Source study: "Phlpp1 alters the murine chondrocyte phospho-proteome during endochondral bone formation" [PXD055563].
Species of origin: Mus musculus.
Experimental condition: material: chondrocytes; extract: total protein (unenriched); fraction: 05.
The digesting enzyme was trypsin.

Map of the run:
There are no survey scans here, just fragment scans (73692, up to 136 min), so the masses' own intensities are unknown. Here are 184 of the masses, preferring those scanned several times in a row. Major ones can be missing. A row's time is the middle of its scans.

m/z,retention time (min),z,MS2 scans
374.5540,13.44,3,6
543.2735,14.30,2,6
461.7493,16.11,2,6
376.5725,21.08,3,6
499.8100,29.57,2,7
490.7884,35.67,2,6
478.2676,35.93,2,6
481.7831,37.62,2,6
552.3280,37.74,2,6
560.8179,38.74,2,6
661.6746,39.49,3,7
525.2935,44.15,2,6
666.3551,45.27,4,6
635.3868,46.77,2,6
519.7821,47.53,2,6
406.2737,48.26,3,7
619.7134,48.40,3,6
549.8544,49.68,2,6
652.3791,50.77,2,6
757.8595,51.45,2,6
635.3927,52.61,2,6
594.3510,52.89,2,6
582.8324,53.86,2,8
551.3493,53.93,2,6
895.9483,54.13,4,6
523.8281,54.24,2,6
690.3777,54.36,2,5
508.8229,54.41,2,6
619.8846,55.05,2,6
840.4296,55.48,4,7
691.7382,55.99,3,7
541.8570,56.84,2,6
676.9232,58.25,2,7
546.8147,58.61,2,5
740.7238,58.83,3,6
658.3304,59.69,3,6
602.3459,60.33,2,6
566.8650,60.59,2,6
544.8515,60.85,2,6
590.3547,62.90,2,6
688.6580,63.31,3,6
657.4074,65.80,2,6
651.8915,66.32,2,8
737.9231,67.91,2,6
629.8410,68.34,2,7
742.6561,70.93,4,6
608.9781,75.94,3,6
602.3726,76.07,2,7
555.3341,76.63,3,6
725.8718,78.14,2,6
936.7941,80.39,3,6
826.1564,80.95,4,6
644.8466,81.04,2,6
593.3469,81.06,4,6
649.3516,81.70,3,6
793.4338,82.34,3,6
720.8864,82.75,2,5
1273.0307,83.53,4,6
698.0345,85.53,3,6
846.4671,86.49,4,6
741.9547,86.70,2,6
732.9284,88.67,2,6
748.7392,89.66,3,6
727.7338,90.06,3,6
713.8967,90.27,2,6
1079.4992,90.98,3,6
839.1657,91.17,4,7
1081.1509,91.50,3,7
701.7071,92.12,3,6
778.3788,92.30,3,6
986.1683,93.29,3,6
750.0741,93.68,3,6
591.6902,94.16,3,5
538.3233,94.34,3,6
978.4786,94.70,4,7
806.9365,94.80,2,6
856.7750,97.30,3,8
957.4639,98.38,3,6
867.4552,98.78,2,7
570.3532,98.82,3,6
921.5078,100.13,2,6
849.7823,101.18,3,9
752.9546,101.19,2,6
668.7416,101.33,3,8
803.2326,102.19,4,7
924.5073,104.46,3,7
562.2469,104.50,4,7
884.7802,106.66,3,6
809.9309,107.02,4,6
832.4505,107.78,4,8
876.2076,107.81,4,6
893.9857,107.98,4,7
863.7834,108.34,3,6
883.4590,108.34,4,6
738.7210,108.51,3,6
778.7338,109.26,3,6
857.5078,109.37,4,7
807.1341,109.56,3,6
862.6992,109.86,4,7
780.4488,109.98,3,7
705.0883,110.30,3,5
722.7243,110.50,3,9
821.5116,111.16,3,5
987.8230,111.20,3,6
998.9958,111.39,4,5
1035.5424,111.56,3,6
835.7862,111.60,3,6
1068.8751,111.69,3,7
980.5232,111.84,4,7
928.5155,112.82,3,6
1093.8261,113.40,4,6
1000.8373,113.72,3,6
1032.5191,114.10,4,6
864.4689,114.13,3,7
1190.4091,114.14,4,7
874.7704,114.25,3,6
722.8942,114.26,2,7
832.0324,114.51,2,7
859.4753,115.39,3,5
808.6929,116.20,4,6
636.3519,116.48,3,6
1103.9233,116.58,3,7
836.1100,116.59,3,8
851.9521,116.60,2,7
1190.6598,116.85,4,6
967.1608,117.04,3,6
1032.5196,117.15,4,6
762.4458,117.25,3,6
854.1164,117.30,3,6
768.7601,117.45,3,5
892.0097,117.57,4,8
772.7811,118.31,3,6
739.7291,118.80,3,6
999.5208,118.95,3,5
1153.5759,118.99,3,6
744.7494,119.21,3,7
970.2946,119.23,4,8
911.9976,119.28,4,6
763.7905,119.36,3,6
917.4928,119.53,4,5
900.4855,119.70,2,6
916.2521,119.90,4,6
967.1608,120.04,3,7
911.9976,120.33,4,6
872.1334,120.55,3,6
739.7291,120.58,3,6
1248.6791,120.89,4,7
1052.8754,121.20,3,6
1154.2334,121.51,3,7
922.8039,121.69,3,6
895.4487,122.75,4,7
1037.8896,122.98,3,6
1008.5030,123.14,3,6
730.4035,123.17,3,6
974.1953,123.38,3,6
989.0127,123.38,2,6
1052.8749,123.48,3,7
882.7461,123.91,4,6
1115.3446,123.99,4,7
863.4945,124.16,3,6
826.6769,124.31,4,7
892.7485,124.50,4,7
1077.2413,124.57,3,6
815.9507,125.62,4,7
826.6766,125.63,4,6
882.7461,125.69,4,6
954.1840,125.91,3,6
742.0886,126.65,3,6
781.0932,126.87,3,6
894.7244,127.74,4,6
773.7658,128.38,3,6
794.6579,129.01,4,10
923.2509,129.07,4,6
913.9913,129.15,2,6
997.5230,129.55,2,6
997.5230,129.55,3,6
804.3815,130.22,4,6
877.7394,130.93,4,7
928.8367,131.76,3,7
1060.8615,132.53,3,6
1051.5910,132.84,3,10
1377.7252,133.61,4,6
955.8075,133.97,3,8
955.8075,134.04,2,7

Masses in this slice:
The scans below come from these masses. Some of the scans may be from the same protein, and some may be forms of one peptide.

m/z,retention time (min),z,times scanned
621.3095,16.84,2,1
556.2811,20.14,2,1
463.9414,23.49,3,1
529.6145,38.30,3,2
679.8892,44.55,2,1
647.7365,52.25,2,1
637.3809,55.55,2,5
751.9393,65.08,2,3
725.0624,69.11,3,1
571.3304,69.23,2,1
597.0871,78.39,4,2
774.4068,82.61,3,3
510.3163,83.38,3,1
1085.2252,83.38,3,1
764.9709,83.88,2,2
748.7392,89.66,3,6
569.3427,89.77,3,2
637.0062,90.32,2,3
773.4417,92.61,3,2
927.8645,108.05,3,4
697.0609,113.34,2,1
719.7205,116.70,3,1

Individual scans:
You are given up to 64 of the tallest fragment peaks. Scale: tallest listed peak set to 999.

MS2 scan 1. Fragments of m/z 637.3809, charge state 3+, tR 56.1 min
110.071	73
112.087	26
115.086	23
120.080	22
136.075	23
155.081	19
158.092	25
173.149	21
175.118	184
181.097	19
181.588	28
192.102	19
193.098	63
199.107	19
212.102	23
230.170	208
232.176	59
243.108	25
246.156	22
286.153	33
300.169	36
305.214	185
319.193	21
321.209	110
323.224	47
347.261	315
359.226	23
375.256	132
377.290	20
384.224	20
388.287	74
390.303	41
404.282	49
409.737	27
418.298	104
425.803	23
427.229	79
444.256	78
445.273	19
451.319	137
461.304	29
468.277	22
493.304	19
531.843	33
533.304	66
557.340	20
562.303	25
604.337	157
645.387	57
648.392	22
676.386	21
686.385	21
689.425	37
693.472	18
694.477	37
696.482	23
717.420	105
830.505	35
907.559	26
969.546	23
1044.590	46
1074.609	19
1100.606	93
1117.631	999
Peptide: unknown
Several fragments fit a peptide of similar m/z: [+304.2071]-GGGQIIPTAR (2+, m/z 637.38): 175.118 is y1, 246.156 is y2, 444.256 is y4, 557.340 is y5, 604.337 is b4, 717.420 is b5, 830.505 is b6

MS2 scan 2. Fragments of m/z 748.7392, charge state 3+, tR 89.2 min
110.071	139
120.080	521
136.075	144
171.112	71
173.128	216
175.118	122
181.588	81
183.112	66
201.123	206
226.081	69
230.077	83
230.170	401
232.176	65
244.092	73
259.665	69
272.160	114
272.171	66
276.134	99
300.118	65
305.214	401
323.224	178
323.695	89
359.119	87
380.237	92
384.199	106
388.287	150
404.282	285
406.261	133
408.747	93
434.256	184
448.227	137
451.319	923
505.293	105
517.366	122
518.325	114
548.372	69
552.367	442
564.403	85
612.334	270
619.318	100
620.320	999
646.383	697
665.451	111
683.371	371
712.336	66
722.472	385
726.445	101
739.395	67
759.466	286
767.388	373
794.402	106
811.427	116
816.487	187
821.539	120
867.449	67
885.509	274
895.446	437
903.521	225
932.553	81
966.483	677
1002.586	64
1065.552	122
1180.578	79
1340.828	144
Peptide: [+304.2071]-EADFQAVDNEVGLTK[+304.2071]
Confidence in the match: 0.99
Protein: STE20-like serine/threonine-protein kinase (Slk, O54988)
Interpreted peaks: 120.080 is imm(F), 171.112 is int(AV), 226.081 is int(NE-H2O), 230.077 is int(DN), 244.092 is int(NE), 272.160 is int(GLT), 276.134 is int(FQ), 305.214 is intact tag, 359.119 is int(DNE), 406.261 is a1, 434.256 is b1, 451.319 is y1, 505.293 is b2, 552.367 is y2, 620.320 is b3, 665.451 is y3, 722.472 is y4, 739.395 is a4, 767.388 is b4, 821.539 is y5, 867.449 is a5, 895.446 is b5, 966.483 is b6, 1065.552 is b7, 1180.578 is b8

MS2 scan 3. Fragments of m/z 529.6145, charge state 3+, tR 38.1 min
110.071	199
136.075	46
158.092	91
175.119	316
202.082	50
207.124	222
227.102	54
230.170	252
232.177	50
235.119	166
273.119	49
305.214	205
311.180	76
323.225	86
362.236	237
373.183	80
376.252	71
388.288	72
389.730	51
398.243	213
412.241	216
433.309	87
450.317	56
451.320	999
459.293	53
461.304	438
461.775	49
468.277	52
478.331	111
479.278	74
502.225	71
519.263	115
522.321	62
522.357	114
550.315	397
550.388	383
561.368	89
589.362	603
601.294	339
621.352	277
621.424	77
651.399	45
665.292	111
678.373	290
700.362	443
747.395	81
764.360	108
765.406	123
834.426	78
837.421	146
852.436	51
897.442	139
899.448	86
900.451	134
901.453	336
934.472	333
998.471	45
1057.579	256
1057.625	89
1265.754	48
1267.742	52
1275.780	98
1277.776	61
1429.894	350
Peptide: [+304.2071]-GVQPHVVEM[+15.9949]DR
Confidence in the match: 0.99
Protein: LIM zinc-binding domain-containing Nebulette (Nebl, Q9DC07)
Interpreted peaks: 110.071 is imm(H), 158.092 is y1-NH3, 175.119 is y1, 273.119 is y2-NH3, 305.214 is intact tag, 362.236 is b1, 373.183 is y3-CH4SO, 412.241 is b5++, 433.309 is a2, 461.304 is b2, 461.775 is b6++, 502.225 is y4-CH4SO, 561.368 is a3, 589.362 is b3, 601.294 is y5-CH4SO, 665.292 is y5, 700.362 is y6-CH4SO, 764.360 is y6, 837.421 is y7-CH4SO, 934.472 is y8-CH4SO, 998.471 is y8

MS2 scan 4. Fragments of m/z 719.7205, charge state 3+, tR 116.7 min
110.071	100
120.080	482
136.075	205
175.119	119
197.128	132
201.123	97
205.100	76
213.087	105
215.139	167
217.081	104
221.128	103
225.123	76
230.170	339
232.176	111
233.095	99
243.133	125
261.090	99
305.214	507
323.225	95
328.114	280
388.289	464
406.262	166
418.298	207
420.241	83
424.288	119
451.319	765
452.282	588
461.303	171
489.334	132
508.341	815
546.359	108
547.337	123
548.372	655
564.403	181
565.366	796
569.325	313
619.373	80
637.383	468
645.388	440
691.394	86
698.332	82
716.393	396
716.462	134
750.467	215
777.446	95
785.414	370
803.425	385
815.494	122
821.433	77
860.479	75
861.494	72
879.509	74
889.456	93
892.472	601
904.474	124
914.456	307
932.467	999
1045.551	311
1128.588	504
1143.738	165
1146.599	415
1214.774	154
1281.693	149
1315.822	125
Peptide: [+304.2071]-TYFSELTMELEGK[+304.2071] at M+1
Confidence in the match: 0.99
Protein: Microtubule-actin cross-linking factor 1, isoforms 1/2/3/4 (Macf1, Q9QXZ0)
Interpreted peaks: 120.080 is imm(F), 136.075 is imm(Y), 197.128 is int(LT-H2O), 205.100 is int(TM-CO), 215.139 is int(LT), 217.081 is int(SE), 225.123 is int(EL-H2O), 233.095 is int(TM), 243.133 is int(EL), 261.090 is int(ME), 305.214 is intact tag, 406.262 is b1, 451.319 is y1, 508.341 is y2, 569.325 is b2, 619.373 is y3-H2O, 637.383 is y3, 716.393 is b3, 750.467 is y4, 785.414 is b4-H2O, 803.425 is b4, 861.494 is y5-H2O, 879.509 is y5, 904.474 is a5, 914.456 is b5-H2O, 932.467 is b5, 1045.551 is b6, 1128.588 is b7-H2O, 1146.599 is b7

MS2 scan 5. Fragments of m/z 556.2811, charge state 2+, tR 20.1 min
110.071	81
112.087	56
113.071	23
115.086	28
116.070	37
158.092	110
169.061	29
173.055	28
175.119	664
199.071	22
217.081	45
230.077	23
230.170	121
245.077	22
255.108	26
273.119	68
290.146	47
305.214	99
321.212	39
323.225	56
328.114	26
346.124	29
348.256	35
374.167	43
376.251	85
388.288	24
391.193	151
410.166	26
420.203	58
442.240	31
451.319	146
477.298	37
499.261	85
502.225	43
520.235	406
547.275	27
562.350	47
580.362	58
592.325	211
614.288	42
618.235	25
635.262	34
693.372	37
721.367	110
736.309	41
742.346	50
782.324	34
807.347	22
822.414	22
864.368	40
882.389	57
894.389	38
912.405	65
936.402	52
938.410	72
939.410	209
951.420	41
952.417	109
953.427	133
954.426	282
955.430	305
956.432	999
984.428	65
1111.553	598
Peptide: [+304.2071]-ATDETDR
Confidence in the match: 0.99
Protein: Microtubule-actin cross-linking factor 1, isoforms 1/2/3/4 (Macf1, Q9QXZ0) (or a close relative)
Interpreted peaks: 112.087 is imm(R-NH3), 158.092 is y1-NH3, 175.119 is y1, 273.119 is y2-NH3, 290.146 is y2, 305.214 is intact tag, 328.114 is int(TDE-H2O), 346.124 is int(TDE), 348.256 is a1, 374.167 is y3-NH3, 376.251 is b1, 391.193 is y3, 477.298 is b2, 502.225 is y4-H2O, 520.235 is y4, 547.275 is prec-H2O++, 592.325 is b3, 618.235 is y5-NH3, 635.262 is y5, 693.372 is a4, 721.367 is b4, 736.309 is y6, 822.414 is b5, 1111.553 is prec

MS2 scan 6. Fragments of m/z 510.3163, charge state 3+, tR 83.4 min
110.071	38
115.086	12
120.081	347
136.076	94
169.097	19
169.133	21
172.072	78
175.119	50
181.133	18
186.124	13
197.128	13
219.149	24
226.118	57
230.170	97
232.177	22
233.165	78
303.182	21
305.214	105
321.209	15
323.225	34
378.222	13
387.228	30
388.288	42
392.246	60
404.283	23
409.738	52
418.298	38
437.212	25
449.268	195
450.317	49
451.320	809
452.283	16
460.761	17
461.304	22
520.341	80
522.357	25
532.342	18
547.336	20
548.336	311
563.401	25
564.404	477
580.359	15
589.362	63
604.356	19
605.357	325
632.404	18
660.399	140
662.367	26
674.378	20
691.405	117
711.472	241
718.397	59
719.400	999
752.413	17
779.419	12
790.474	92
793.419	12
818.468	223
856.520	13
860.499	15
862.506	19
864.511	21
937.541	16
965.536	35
Peptide: [+304.2071]-SGVGNVFIK[+304.2071]
Confidence in the match: 0.99
Protein: Polyadenylate-binding protein (Pabpc4, Q6PHQ9)
Interpreted peaks: 120.081 is imm(F), 172.072 is int(GN), 305.214 is intact tag, 392.246 is b1, 449.268 is b2, 451.320 is y1, 520.341 is a3, 548.336 is b3, 564.404 is y2, 605.357 is b4, 691.405 is a5, 711.472 is y3, 719.400 is b5, 790.474 is a6, 818.468 is b6, 937.541 is a7, 965.536 is b7

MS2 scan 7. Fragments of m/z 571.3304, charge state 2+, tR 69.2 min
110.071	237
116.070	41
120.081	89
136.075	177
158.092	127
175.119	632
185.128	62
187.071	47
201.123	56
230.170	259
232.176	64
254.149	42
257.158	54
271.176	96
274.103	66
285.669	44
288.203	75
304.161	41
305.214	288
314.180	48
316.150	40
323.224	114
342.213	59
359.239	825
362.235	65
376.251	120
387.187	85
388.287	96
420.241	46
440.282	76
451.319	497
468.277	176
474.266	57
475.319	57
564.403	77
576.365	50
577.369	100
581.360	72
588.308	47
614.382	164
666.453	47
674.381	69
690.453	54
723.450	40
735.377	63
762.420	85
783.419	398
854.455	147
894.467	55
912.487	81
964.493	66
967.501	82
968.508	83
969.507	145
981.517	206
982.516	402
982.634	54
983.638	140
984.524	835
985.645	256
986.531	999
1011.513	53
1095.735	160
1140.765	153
Peptide: [+304.2071]-YISDALR
Confidence in the match: 0.95
Protein: Microtubule-actin cross-linking factor 1, isoforms 1/2/3/4 (Macf1, Q9QXZ0) (or a close relative)
Interpreted peaks: 136.075 is imm(Y), 158.092 is y1-NH3, 175.119 is y1, 271.176 is y2-NH3, 274.103 is int(SDA), 288.203 is y2, 305.214 is intact tag, 316.150 is int(ISD), 342.213 is y3-NH3, 359.239 is y3, 387.187 is int(ISDA), 440.282 is a1, 468.277 is b1, 474.266 is y4, 581.360 is b2, 674.381 is y6, 783.419 is b4, 854.455 is b5

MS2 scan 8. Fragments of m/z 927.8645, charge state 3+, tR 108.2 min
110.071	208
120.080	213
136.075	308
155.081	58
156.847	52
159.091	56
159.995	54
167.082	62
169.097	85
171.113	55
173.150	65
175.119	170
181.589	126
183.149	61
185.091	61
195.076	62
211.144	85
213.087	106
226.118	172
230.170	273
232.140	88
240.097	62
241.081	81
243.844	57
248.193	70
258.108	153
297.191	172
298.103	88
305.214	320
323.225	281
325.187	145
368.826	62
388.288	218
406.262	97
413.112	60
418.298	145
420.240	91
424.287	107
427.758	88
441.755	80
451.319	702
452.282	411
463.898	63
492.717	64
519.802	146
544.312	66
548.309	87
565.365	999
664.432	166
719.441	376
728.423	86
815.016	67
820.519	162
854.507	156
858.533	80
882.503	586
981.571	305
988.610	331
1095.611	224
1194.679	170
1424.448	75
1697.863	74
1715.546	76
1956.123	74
Peptide: [+304.2071]-FLPGYVGGVQEGAITPAGVVNK[+304.2071]
Confidence in the match: 0.99
Protein: 7-dehydrocholesterol reductase (Dhcr7, O88455)
Interpreted peaks: 120.080 is imm(F), 136.075 is imm(Y), 155.081 is int(PG), 169.097 is int(PA), 183.149 is int(LP-CO), 211.144 is int(LP), 226.118 is int(PAG), 240.097 is int(QE-H2O), 258.108 is int(QE), 305.214 is intact tag, 325.187 is int(PAGV), 424.287 is a1, 451.319 is y1, 452.282 is b1, 565.365 is b2, 664.432 is y3, 719.441 is b4, 820.519 is y5, 854.507 is a5, 882.503 is b5, 981.571 is b6, 988.610 is y7, 1095.611 is b8, 1194.679 is b9

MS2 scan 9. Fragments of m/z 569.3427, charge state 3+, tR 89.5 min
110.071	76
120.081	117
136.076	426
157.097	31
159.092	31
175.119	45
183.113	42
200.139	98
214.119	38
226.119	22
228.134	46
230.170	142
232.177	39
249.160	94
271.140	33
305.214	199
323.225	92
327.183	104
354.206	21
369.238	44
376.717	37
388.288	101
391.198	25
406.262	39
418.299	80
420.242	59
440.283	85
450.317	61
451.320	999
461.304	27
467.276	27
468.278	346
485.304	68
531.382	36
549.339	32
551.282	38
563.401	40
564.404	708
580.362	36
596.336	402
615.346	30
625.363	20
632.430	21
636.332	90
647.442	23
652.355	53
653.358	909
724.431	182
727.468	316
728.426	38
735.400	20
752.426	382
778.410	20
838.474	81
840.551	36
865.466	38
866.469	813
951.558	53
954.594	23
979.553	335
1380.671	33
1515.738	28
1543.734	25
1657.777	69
Peptide: [+304.2071]-YQGVNLYIK[+304.2071]
Confidence in the match: 0.99
Protein: Polyadenylate-binding protein (Pabpc4, Q6PHQ9)
Interpreted peaks: 136.076 is imm(Y), 157.097 is int(GV), 200.139 is int(NL-CO), 214.119 is int(VN), 228.134 is int(NL), 271.140 is int(GVN), 305.214 is intact tag, 391.198 is int(NLY), 440.283 is a1, 451.320 is y1, 468.278 is b1, 564.404 is y2, 596.336 is b2, 625.363 is a3, 636.332 is b3-NH3, 653.358 is b3, 724.431 is a4, 727.468 is y3, 735.400 is b4-NH3, 752.426 is b4, 838.474 is a5, 840.551 is y4, 866.469 is b5, 951.558 is a6, 954.594 is y5, 979.553 is b6

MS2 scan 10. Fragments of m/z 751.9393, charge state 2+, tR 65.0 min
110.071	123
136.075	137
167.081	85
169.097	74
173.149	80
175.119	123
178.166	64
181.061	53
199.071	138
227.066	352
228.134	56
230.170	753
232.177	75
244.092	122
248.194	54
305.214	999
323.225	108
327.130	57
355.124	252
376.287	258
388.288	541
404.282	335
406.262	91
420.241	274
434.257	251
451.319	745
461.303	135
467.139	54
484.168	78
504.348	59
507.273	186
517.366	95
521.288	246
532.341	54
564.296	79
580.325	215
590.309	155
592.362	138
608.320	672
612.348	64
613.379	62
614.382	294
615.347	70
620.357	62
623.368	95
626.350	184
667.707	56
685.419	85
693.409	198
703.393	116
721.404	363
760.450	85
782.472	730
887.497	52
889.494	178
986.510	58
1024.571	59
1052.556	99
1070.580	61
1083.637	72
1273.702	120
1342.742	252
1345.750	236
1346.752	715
Peptide: [+304.2071]-DSTLPAYK[+304.2071]
Confidence in the match: 0.99
Protein: Large ribosomal subunit protein uL3m (Mrpl3, Q99N95)
Interpreted peaks: 136.075 is imm(Y), 305.214 is intact tag, 420.241 is b1, 451.319 is y1, 507.273 is b2, 580.325 is a3, 590.309 is b3-H2O, 608.320 is b3, 614.382 is y2, 685.419 is y3, 693.409 is a4, 703.393 is b4-H2O, 721.404 is b4, 782.472 is y4, 889.494 is b6, 1052.556 is b7, 1083.637 is y7

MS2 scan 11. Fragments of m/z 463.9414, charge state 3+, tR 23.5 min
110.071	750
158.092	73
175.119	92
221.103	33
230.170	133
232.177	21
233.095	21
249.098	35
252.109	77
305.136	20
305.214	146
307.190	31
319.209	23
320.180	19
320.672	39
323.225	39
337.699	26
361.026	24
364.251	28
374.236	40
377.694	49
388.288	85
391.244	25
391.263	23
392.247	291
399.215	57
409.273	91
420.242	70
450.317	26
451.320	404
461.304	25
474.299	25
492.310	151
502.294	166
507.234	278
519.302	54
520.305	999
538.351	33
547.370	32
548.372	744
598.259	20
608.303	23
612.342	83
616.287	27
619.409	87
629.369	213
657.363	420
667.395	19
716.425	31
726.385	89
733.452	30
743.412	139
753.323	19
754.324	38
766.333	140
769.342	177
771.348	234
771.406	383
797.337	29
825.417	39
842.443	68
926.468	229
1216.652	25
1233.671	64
Peptide: [+304.2071]-SQHNAPK[+304.2071]
Confidence in the match: 0.99
Protein: 7-dehydrocholesterol reductase (Dhcr7, O88455)
Interpreted peaks: 110.071 is imm(H), 252.109 is int(HN), 305.214 is intact tag, 320.180 is b3-H2O++, 320.672 is b3-NH3++, 364.251 is a1, 377.694 is b4-NH3++, 392.247 is b1, 451.320 is y1, 492.310 is a2, 502.294 is b2-H2O, 520.305 is b2, 548.372 is y2, 619.409 is y3, 629.369 is a3, 657.363 is b3, 716.425 is y4-NH3, 733.452 is y4, 743.412 is a4, 771.406 is b4, 825.417 is b5-NH3, 842.443 is b5

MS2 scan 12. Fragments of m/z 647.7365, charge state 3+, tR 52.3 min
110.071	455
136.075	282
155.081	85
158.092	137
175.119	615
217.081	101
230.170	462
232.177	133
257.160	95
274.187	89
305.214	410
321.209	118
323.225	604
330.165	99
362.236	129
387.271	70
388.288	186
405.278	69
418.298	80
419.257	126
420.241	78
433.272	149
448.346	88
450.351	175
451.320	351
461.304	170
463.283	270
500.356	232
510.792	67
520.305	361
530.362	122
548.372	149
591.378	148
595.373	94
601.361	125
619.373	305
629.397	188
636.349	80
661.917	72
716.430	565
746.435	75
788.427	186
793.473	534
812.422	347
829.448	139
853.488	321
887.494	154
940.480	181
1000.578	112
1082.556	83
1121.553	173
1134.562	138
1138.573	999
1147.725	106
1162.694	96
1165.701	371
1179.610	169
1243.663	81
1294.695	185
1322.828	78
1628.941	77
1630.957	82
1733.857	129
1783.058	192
Peptide: [+304.2071]-GASVPK[+304.2071]PTGSK[+304.2071]
Confidence in the match: 0.99
Protein: Trinucleotide repeat-containing gene 6B protein (Tnrc6b, Q8BKI2)
Interpreted peaks: 305.214 is intact tag, 362.236 is b1, 405.278 is a2, 433.272 is b2, 451.320 is y1, 520.305 is b3, 591.378 is a4, 595.373 is y3, 601.361 is b4-H2O, 619.373 is b4, 661.917 is y7++, 716.430 is b5, 793.473 is y5, 1322.828 is y7

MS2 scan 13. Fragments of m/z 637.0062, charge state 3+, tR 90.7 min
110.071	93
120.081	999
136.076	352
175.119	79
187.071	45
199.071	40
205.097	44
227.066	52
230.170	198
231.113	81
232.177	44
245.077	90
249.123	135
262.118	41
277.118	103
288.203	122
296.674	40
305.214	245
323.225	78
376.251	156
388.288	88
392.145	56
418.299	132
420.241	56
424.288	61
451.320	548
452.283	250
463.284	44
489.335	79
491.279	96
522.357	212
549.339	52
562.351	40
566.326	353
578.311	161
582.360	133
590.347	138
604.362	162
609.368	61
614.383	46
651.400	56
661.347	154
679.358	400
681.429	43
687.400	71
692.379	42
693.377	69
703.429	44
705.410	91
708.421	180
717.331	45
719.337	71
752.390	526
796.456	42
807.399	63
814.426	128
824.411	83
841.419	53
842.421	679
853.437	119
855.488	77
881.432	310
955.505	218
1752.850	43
Peptide: [+304.2071]-ALDTM[+15.9949]NFDVMK[+304.2071]
Confidence in the match: 0.99
Protein: Polyadenylate-binding protein (Pabpc4, Q6PHQ9)
Interpreted peaks: 120.081 is imm(F), 305.214 is intact tag, 376.251 is b1, 451.320 is y1, 489.335 is b2, 582.360 is y2, 604.362 is b3, 681.429 is y3, 687.400 is b4-H2O, 705.410 is b4, 796.456 is y4

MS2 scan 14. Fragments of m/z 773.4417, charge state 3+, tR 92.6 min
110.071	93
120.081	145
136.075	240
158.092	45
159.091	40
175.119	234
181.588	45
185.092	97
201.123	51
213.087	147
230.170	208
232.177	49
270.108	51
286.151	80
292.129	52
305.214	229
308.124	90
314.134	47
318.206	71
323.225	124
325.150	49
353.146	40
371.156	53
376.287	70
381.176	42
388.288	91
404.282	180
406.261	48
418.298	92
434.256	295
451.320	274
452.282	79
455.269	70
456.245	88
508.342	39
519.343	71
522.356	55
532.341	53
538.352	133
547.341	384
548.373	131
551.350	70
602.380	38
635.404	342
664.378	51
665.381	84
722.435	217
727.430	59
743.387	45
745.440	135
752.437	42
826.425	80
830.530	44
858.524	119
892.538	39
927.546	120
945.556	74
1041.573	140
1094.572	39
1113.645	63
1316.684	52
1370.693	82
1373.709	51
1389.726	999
Peptide: [+304.2071]-ELPTLSPAPDTGLSPSK[+304.2071]
Confidence in the match: 0.99
Protein: Phosphatidylinositol 4-kinase beta (Pi4kb, Q8BKC8)
Interpreted peaks: 305.214 is intact tag, 314.134 is int(PDT), 318.206 is y3++, 371.156 is int(PDTG), 381.176 is int(PAPD), 406.261 is a1, 434.256 is b1, 451.320 is y1, 519.343 is a2, 538.352 is y2, 547.341 is b2, 635.404 is y3, 722.435 is y4, 727.430 is b4-H2O, 745.440 is b4, 830.530 is a5, 858.524 is b5, 892.538 is y6, 927.546 is b6-H2O, 945.556 is b6, 1113.645 is b8

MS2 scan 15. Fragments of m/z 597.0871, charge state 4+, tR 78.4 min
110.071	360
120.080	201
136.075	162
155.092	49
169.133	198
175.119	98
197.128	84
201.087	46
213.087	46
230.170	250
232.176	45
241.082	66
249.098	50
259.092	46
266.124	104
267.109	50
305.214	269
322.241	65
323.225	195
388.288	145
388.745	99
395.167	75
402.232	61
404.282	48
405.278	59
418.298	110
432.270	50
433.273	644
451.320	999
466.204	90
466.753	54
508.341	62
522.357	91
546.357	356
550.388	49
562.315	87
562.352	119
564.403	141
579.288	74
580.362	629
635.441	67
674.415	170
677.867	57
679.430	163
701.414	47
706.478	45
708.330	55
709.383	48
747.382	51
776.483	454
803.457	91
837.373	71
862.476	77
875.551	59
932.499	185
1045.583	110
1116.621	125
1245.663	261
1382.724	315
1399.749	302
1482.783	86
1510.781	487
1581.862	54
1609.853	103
Peptide: [+304.2071]-QLQEELAEHQVPVEK[+304.2071]
Confidence in the match: 0.99
Protein: Microtubule-actin cross-linking factor 1, isoforms 1/2/3/4 (Macf1, Q9QXZ0)
Interpreted peaks: 110.071 is imm(H), 169.133 is int(VP-CO), 197.128 is int(VP), 201.087 is int(AE), 241.082 is int(EE-H2O), 249.098 is int(EH-H2O), 259.092 is int(EE), 266.124 is int(HQ), 267.109 is int(EH), 305.214 is intact tag, 388.745 is y4++, 395.167 is int(EHQ), 405.278 is a1, 433.273 is b1, 451.320 is y1, 466.204 is int(AEHQ), 546.357 is b2, 562.352 is y2-H2O, 580.362 is y2, 674.415 is b3, 679.430 is y3, 747.382 is b10-NH3++, 776.483 is y4, 803.457 is b4, 875.551 is y5, 932.499 is b5, 1045.583 is b6, 1116.621 is b7, 1245.663 is b8, 1382.724 is b9, 1482.783 is a10, 1510.781 is b10, 1581.862 is a11, 1609.853 is b11

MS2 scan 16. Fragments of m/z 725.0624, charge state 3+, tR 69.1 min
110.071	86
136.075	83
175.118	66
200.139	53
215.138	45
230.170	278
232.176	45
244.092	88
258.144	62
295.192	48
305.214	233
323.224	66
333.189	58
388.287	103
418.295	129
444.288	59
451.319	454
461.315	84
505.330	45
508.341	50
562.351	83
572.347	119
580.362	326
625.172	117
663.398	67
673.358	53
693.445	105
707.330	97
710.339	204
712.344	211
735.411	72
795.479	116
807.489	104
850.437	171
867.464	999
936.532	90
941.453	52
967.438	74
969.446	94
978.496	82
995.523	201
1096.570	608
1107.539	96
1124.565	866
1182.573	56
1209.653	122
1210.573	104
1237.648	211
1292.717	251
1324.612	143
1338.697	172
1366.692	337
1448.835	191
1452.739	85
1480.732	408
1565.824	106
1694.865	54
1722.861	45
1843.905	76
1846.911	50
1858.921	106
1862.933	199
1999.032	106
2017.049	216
Peptide: [+304.2071]-RQYDQEIENLEK[+304.2071]
Confidence in the match: 0.99
Protein: STE20-like serine/threonine-protein kinase (Slk, O54988)
Interpreted peaks: 136.075 is imm(Y), 244.092 is int(DQ), 295.192 is b2++, 305.214 is intact tag, 451.319 is y1, 461.315 is b1, 562.351 is y2-H2O, 572.347 is b2-NH3, 580.362 is y2, 693.445 is y3, 735.411 is b3-NH3, 807.489 is y4, 850.437 is b4-NH3, 867.464 is b4, 936.532 is y5, 978.496 is b5-NH3, 995.523 is b5, 1096.570 is a6, 1107.539 is b6-NH3, 1124.565 is b6, 1209.653 is a7, 1237.648 is b7, 1338.697 is a8, 1366.692 is b8, 1452.739 is a9, 1480.732 is b9, 1694.865 is y11-H2O, 1722.861 is b11

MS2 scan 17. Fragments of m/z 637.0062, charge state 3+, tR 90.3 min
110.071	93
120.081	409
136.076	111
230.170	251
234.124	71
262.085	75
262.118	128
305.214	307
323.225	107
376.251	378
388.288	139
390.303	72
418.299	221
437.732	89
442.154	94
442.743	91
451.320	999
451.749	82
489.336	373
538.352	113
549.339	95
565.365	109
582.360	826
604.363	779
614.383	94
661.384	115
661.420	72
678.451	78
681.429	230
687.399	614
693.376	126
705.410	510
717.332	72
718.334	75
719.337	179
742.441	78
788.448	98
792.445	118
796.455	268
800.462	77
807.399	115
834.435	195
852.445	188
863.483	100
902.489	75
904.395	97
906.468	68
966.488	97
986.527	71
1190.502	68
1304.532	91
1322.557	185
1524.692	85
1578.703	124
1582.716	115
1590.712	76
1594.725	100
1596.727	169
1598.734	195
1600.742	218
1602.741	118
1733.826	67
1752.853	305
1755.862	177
Same precursor as scan 13 and at about the same time. The peaks in common include scan 13's b1, b2, b3, b4, y1, y2, y3 and y4.
Peptide: [+304.2071]-ALDTM[+15.9949]NFDVMK[+304.2071]
Confidence in the match: 0.99
Protein: Polyadenylate-binding protein (Pabpc4, Q6PHQ9)
Interpreted peaks: 120.081 is imm(F), 234.124 is int(NF-CO), 262.085 is int(M[+15.9949]N), 262.118 is int(NF), 305.214 is intact tag, 376.251 is b1, 451.320 is y1, 489.336 is b2, 582.360 is y2, 604.363 is b3, 681.429 is y3, 687.399 is b4-H2O, 705.410 is b4, 788.448 is b5-CH4SO, 796.455 is y4, 834.435 is b5-H2O, 852.445 is b5, 902.489 is b6-CH4SO, 966.488 is b6

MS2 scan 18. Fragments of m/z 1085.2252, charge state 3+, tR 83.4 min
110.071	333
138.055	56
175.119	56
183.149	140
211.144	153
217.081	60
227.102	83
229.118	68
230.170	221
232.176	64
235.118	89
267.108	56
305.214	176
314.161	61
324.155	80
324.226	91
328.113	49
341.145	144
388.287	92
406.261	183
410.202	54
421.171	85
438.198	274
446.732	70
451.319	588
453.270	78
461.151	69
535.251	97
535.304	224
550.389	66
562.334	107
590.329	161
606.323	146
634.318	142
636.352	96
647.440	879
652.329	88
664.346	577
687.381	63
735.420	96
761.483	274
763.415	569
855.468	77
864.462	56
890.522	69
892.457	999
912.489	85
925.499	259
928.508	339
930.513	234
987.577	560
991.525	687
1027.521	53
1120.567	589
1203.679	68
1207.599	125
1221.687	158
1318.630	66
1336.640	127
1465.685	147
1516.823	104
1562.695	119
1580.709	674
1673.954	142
Peptide: [+304.2071]-TEEVEVESEEDPILEHPPENPVK[+304.2071]
Confidence in the match: 0.99
Protein: Protein IMPACT (Impact, O55091)
Interpreted peaks: 110.071 is imm(H), 183.149 is int(PI-CO), 211.144 is int(PI), 217.081 is int(ES), 227.102 is int(PE), 229.118 is int(EV), 235.118 is int(HP), 267.108 is int(EH), 305.214 is intact tag, 324.155 is int(PPE), 324.226 is y3++, 341.145 is int(PEN), 406.261 is b1, 438.198 is int(PPEN), 451.319 is y1, 453.270 is int(PILE), 461.151 is int(SEED), 535.251 is int(PPENP), 535.304 is b2, 550.389 is y2, 590.329 is int(PILEH), 634.318 is int(PPENPV), 636.352 is a3, 647.440 is y3, 664.346 is b3, 687.381 is int(PILEHP), 735.420 is a4, 761.483 is y4, 763.415 is b4, 864.462 is a5, 890.522 is y5, 892.457 is b5, 987.577 is y6, 991.525 is b6, 1120.567 is b7, 1203.679 is y8-H2O, 1207.599 is b8, 1221.687 is y8, 1318.630 is b9-H2O, 1336.640 is b9, 1465.685 is b10, 1562.695 is b11-H2O, 1580.709 is b11, 1673.954 is y12

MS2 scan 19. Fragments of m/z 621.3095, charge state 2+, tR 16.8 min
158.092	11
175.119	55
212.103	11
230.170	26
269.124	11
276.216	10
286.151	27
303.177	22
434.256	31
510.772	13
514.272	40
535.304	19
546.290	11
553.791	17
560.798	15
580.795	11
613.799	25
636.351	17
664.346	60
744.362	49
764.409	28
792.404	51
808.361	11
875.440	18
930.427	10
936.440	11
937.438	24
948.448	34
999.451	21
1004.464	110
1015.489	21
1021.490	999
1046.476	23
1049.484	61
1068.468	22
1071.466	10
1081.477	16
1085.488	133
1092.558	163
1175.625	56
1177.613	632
Peptide: [+304.2071]-ETEQM[+15.9949]QR
Confidence in the match: 0.90
Protein: STE20-like serine/threonine-protein kinase (Slk, O54988)
Interpreted peaks: 158.092 is y1-NH3, 175.119 is y1, 286.151 is y2-NH3, 303.177 is y2, 434.256 is b1, 514.272 is y4-CH4SO, 535.304 is b2, 636.351 is a3, 664.346 is b3, 744.362 is y6-CH4SO, 764.409 is a4, 792.404 is b4, 808.361 is y6, 875.440 is b5-CH4SO, 1049.484 is b6-H2O

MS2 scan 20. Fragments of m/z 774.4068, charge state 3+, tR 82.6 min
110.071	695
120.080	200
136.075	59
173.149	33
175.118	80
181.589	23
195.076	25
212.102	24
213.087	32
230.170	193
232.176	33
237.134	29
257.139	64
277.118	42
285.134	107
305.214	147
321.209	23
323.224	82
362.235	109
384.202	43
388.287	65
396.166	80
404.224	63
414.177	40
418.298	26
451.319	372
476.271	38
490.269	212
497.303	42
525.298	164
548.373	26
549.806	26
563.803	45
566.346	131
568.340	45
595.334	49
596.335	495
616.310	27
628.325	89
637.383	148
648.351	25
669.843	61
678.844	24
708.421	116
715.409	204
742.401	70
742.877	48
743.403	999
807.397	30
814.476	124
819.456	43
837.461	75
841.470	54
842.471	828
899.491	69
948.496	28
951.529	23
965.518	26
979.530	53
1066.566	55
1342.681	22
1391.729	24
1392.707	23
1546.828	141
Peptide: [+304.2071]-GYAFVHFETQEAADK[+304.2071]
Confidence in the match: 0.99
Protein: Polyadenylate-binding protein (Pabpc4, Q6PHQ9)
Interpreted peaks: 110.071 is imm(H), 120.080 is imm(F), 136.075 is imm(Y), 237.134 is int(VH), 257.139 is int(HF-CO), 277.118 is int(FE), 285.134 is int(HF), 305.214 is intact tag, 362.235 is b1, 384.202 is int(FVH), 396.166 is int(HFE-H2O), 414.177 is int(HFE), 451.319 is y1, 490.269 is b6++, 497.303 is a2, 525.298 is b2, 563.803 is b7++, 566.346 is y2, 568.340 is a3, 596.335 is b3, 628.325 is b8++, 637.383 is y3, 669.843 is b9-H2O++, 678.844 is b9++, 708.421 is y4, 715.409 is a4, 742.877 is b10++, 743.403 is b4, 807.397 is b11++, 814.476 is a5, 819.456 is y5-H2O, 837.461 is y5, 842.471 is b5, 948.496 is y6-NH3, 951.529 is a6, 965.518 is y6, 979.530 is b6, 1066.566 is y7, 1342.681 is y9

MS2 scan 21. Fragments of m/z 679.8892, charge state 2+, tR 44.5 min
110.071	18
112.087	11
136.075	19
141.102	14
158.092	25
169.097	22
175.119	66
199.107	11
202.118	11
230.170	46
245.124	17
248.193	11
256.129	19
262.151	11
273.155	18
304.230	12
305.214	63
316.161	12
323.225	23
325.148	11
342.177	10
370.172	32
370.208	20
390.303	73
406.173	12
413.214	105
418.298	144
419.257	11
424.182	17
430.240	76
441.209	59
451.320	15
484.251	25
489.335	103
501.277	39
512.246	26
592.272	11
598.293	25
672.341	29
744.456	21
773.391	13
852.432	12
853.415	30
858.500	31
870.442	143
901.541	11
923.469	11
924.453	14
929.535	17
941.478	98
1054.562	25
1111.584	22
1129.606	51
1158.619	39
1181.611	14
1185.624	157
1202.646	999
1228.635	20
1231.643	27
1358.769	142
Peptide: [+304.2071]-LAPTGNAPASR
Confidence in the match: 0.99
Protein: Polyadenylate-binding protein (Pabpc4, Q6PHQ9)
Interpreted peaks: 112.087 is imm(R-NH3), 158.092 is y1-NH3, 175.119 is y1, 245.124 is y2-NH3, 256.129 is int(PTG), 262.151 is y2, 305.214 is intact tag, 316.161 is y3-NH3, 370.172 is int(PTGN), 390.303 is a1, 413.214 is y4-NH3, 418.298 is b1, 430.240 is y4, 441.209 is int(PTGNA), 484.251 is y5-NH3, 489.335 is b2, 501.277 is y5, 598.293 is y6-NH3, 672.341 is y7, 744.456 is b5, 773.391 is y8, 852.432 is y9-H2O, 853.415 is y9-NH3, 858.500 is b6, 870.442 is y9, 901.541 is a7, 923.469 is y10-H2O, 924.453 is y10-NH3, 929.535 is b7, 941.478 is y10, 1358.769 is prec

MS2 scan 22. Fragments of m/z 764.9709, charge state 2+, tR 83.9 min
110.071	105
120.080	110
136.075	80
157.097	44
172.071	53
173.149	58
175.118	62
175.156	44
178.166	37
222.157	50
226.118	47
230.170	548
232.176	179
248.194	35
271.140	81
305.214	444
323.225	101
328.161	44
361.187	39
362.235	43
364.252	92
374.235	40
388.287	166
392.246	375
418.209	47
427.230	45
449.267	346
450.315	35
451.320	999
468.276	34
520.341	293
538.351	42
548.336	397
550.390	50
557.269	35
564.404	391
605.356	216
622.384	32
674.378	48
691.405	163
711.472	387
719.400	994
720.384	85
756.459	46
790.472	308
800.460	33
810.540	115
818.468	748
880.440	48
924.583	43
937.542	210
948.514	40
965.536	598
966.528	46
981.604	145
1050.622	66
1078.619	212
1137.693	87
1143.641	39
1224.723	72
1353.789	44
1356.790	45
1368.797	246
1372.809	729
Same neutral mass as scan 6, in a different charge state. Recurring here: that scan's b3, b4, b5, b6, b7, y1, y2 and y3.
Peptide: [+304.2071]-SGVGNVFIK[+304.2071]
Confidence in the match: 0.99
Protein: Polyadenylate-binding protein (Pabpc4, Q6PHQ9)
Interpreted peaks: 120.080 is imm(F), 157.097 is int(GV), 172.071 is int(GN), 271.140 is int(VGN), 305.214 is intact tag, 328.161 is int(GVGN), 361.187 is int(NVF), 364.252 is a1, 392.246 is b1, 418.209 is int(GNVF), 449.267 is b2, 451.320 is y1, 520.341 is a3, 548.336 is b3, 564.404 is y2, 605.356 is b4, 691.405 is a5, 711.472 is y3, 719.400 is b5, 756.459 is prec-NH3++, 790.472 is a6, 800.460 is b6-H2O, 810.540 is y4, 818.468 is b6, 924.583 is y5, 937.542 is a7, 948.514 is b7-NH3, 965.536 is b7, 981.604 is y6, 1050.622 is a8, 1078.619 is b8, 1137.693 is y8

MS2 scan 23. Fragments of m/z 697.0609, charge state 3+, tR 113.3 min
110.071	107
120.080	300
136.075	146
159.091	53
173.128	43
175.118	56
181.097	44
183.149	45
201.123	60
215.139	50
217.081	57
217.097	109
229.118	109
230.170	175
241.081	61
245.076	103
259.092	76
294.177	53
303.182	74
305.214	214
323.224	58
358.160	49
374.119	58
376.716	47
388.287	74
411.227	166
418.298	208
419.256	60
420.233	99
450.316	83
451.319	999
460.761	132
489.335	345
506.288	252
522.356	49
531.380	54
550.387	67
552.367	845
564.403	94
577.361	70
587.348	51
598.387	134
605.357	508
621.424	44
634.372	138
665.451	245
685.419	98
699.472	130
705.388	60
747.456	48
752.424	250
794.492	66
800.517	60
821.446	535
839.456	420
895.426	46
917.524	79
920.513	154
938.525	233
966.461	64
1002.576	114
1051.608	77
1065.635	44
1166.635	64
Peptide: [+304.2071]-NSVFSVLDEEITK[+304.2071]
Confidence in the match: 0.99
Protein: Microtubule-actin cross-linking factor 1, isoforms 1/2/3/4 (Macf1, Q9QXZ0)
Interpreted peaks: 120.080 is imm(F), 201.123 is int(LD-CO), 215.139 is int(IT), 217.081 is int(DE-CO), 229.118 is int(LD), 241.081 is int(EE-H2O), 245.076 is int(DE), 259.092 is int(EE), 305.214 is intact tag, 358.160 is int(LDE), 374.119 is int(DEE), 419.256 is b1, 451.319 is y1, 506.288 is b2, 552.367 is y2, 577.361 is a3, 587.348 is b3-H2O, 605.357 is b3, 665.451 is y3, 752.424 is b4, 794.492 is y4, 821.446 is b5-H2O, 839.456 is b5, 920.513 is b6-H2O, 938.525 is b6, 1051.608 is b7, 1166.635 is b8

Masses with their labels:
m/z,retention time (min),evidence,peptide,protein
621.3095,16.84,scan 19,[+304.2071]-ETEQM[+15.9949]QR,Slk
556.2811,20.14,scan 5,[+304.2071]-ATDETDR,Macf1 (or a close relative)
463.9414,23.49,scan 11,[+304.2071]-SQHNAPK[+304.2071],Dhcr7
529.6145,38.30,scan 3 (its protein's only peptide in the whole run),[+304.2071]-GVQPHVVEM[+15.9949]DR,Nebl (rests on one peptide)
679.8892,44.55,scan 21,[+304.2071]-LAPTGNAPASR,Pabpc4
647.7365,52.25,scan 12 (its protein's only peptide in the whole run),[+304.2071]-GASVPK[+304.2071]PTGSK[+304.2071],Tnrc6b (rests on one peptide)
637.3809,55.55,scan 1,no label,-
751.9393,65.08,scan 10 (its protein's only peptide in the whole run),[+304.2071]-DSTLPAYK[+304.2071],Mrpl3 (rests on one peptide)
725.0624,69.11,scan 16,[+304.2071]-RQYDQEIENLEK[+304.2071],Slk
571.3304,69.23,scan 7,[+304.2071]-YISDALR,Macf1 (or a close relative)
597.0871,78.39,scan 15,[+304.2071]-QLQEELAEHQVPVEK[+304.2071],Macf1
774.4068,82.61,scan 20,[+304.2071]-GYAFVHFETQEAADK[+304.2071],Pabpc4
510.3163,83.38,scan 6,[+304.2071]-SGVGNVFIK[+304.2071],Pabpc4
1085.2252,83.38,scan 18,[+304.2071]-TEEVEVESEEDPILEHPPENPVK[+304.2071],Impact
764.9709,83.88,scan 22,[+304.2071]-SGVGNVFIK[+304.2071],Pabpc4
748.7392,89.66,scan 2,[+304.2071]-EADFQAVDNEVGLTK[+304.2071],Slk
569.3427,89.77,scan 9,[+304.2071]-YQGVNLYIK[+304.2071],Pabpc4
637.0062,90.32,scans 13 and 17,[+304.2071]-ALDTM[+15.9949]NFDVMK[+304.2071],Pabpc4
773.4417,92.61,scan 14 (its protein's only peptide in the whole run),[+304.2071]-ELPTLSPAPDTGLSPSK[+304.2071],Pi4kb (rests on one peptide)
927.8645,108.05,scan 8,[+304.2071]-FLPGYVGGVQEGAITPAGVVNK[+304.2071],Dhcr7
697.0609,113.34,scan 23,[+304.2071]-NSVFSVLDEEITK[+304.2071],Macf1
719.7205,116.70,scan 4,[+304.2071]-TYFSELTMELEGK[+304.2071] at M+1,Macf1

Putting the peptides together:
- Scans 2, 16 and 19: 3 peptides of STE20-like serine/threonine-protein kinase (Slk, O54988). These scans cover residues 506-520, 870-881 and 1043-1049 of its 1233 residues.
- Scans 4, 5, 7, 15 and 23: 5 peptides of Microtubule-actin cross-linking factor 1, isoforms 1/2/3/4 (Macf1, Q9QXZ0). These scans cover residues 720-732, 1211-1223, 1405-1411, 4008-4022 and 6140-6146 of its 7354 residues. 2 of the peptides could also come from a close relative.
- Scans 6, 9, 13, 17, 20, 21 and 22: 5 peptides of Polyadenylate-binding protein (Pabpc4, Q6PHQ9). These scans cover residues 68-78, 96-104, 139-153, 291-299 and 465-475 of its 660 residues.
- Scans 8 and 11: 2 peptides of 7-dehydrocholesterol reductase (Dhcr7, O88455). These scans cover residues 5-11 and 117-138 of its 471 residues.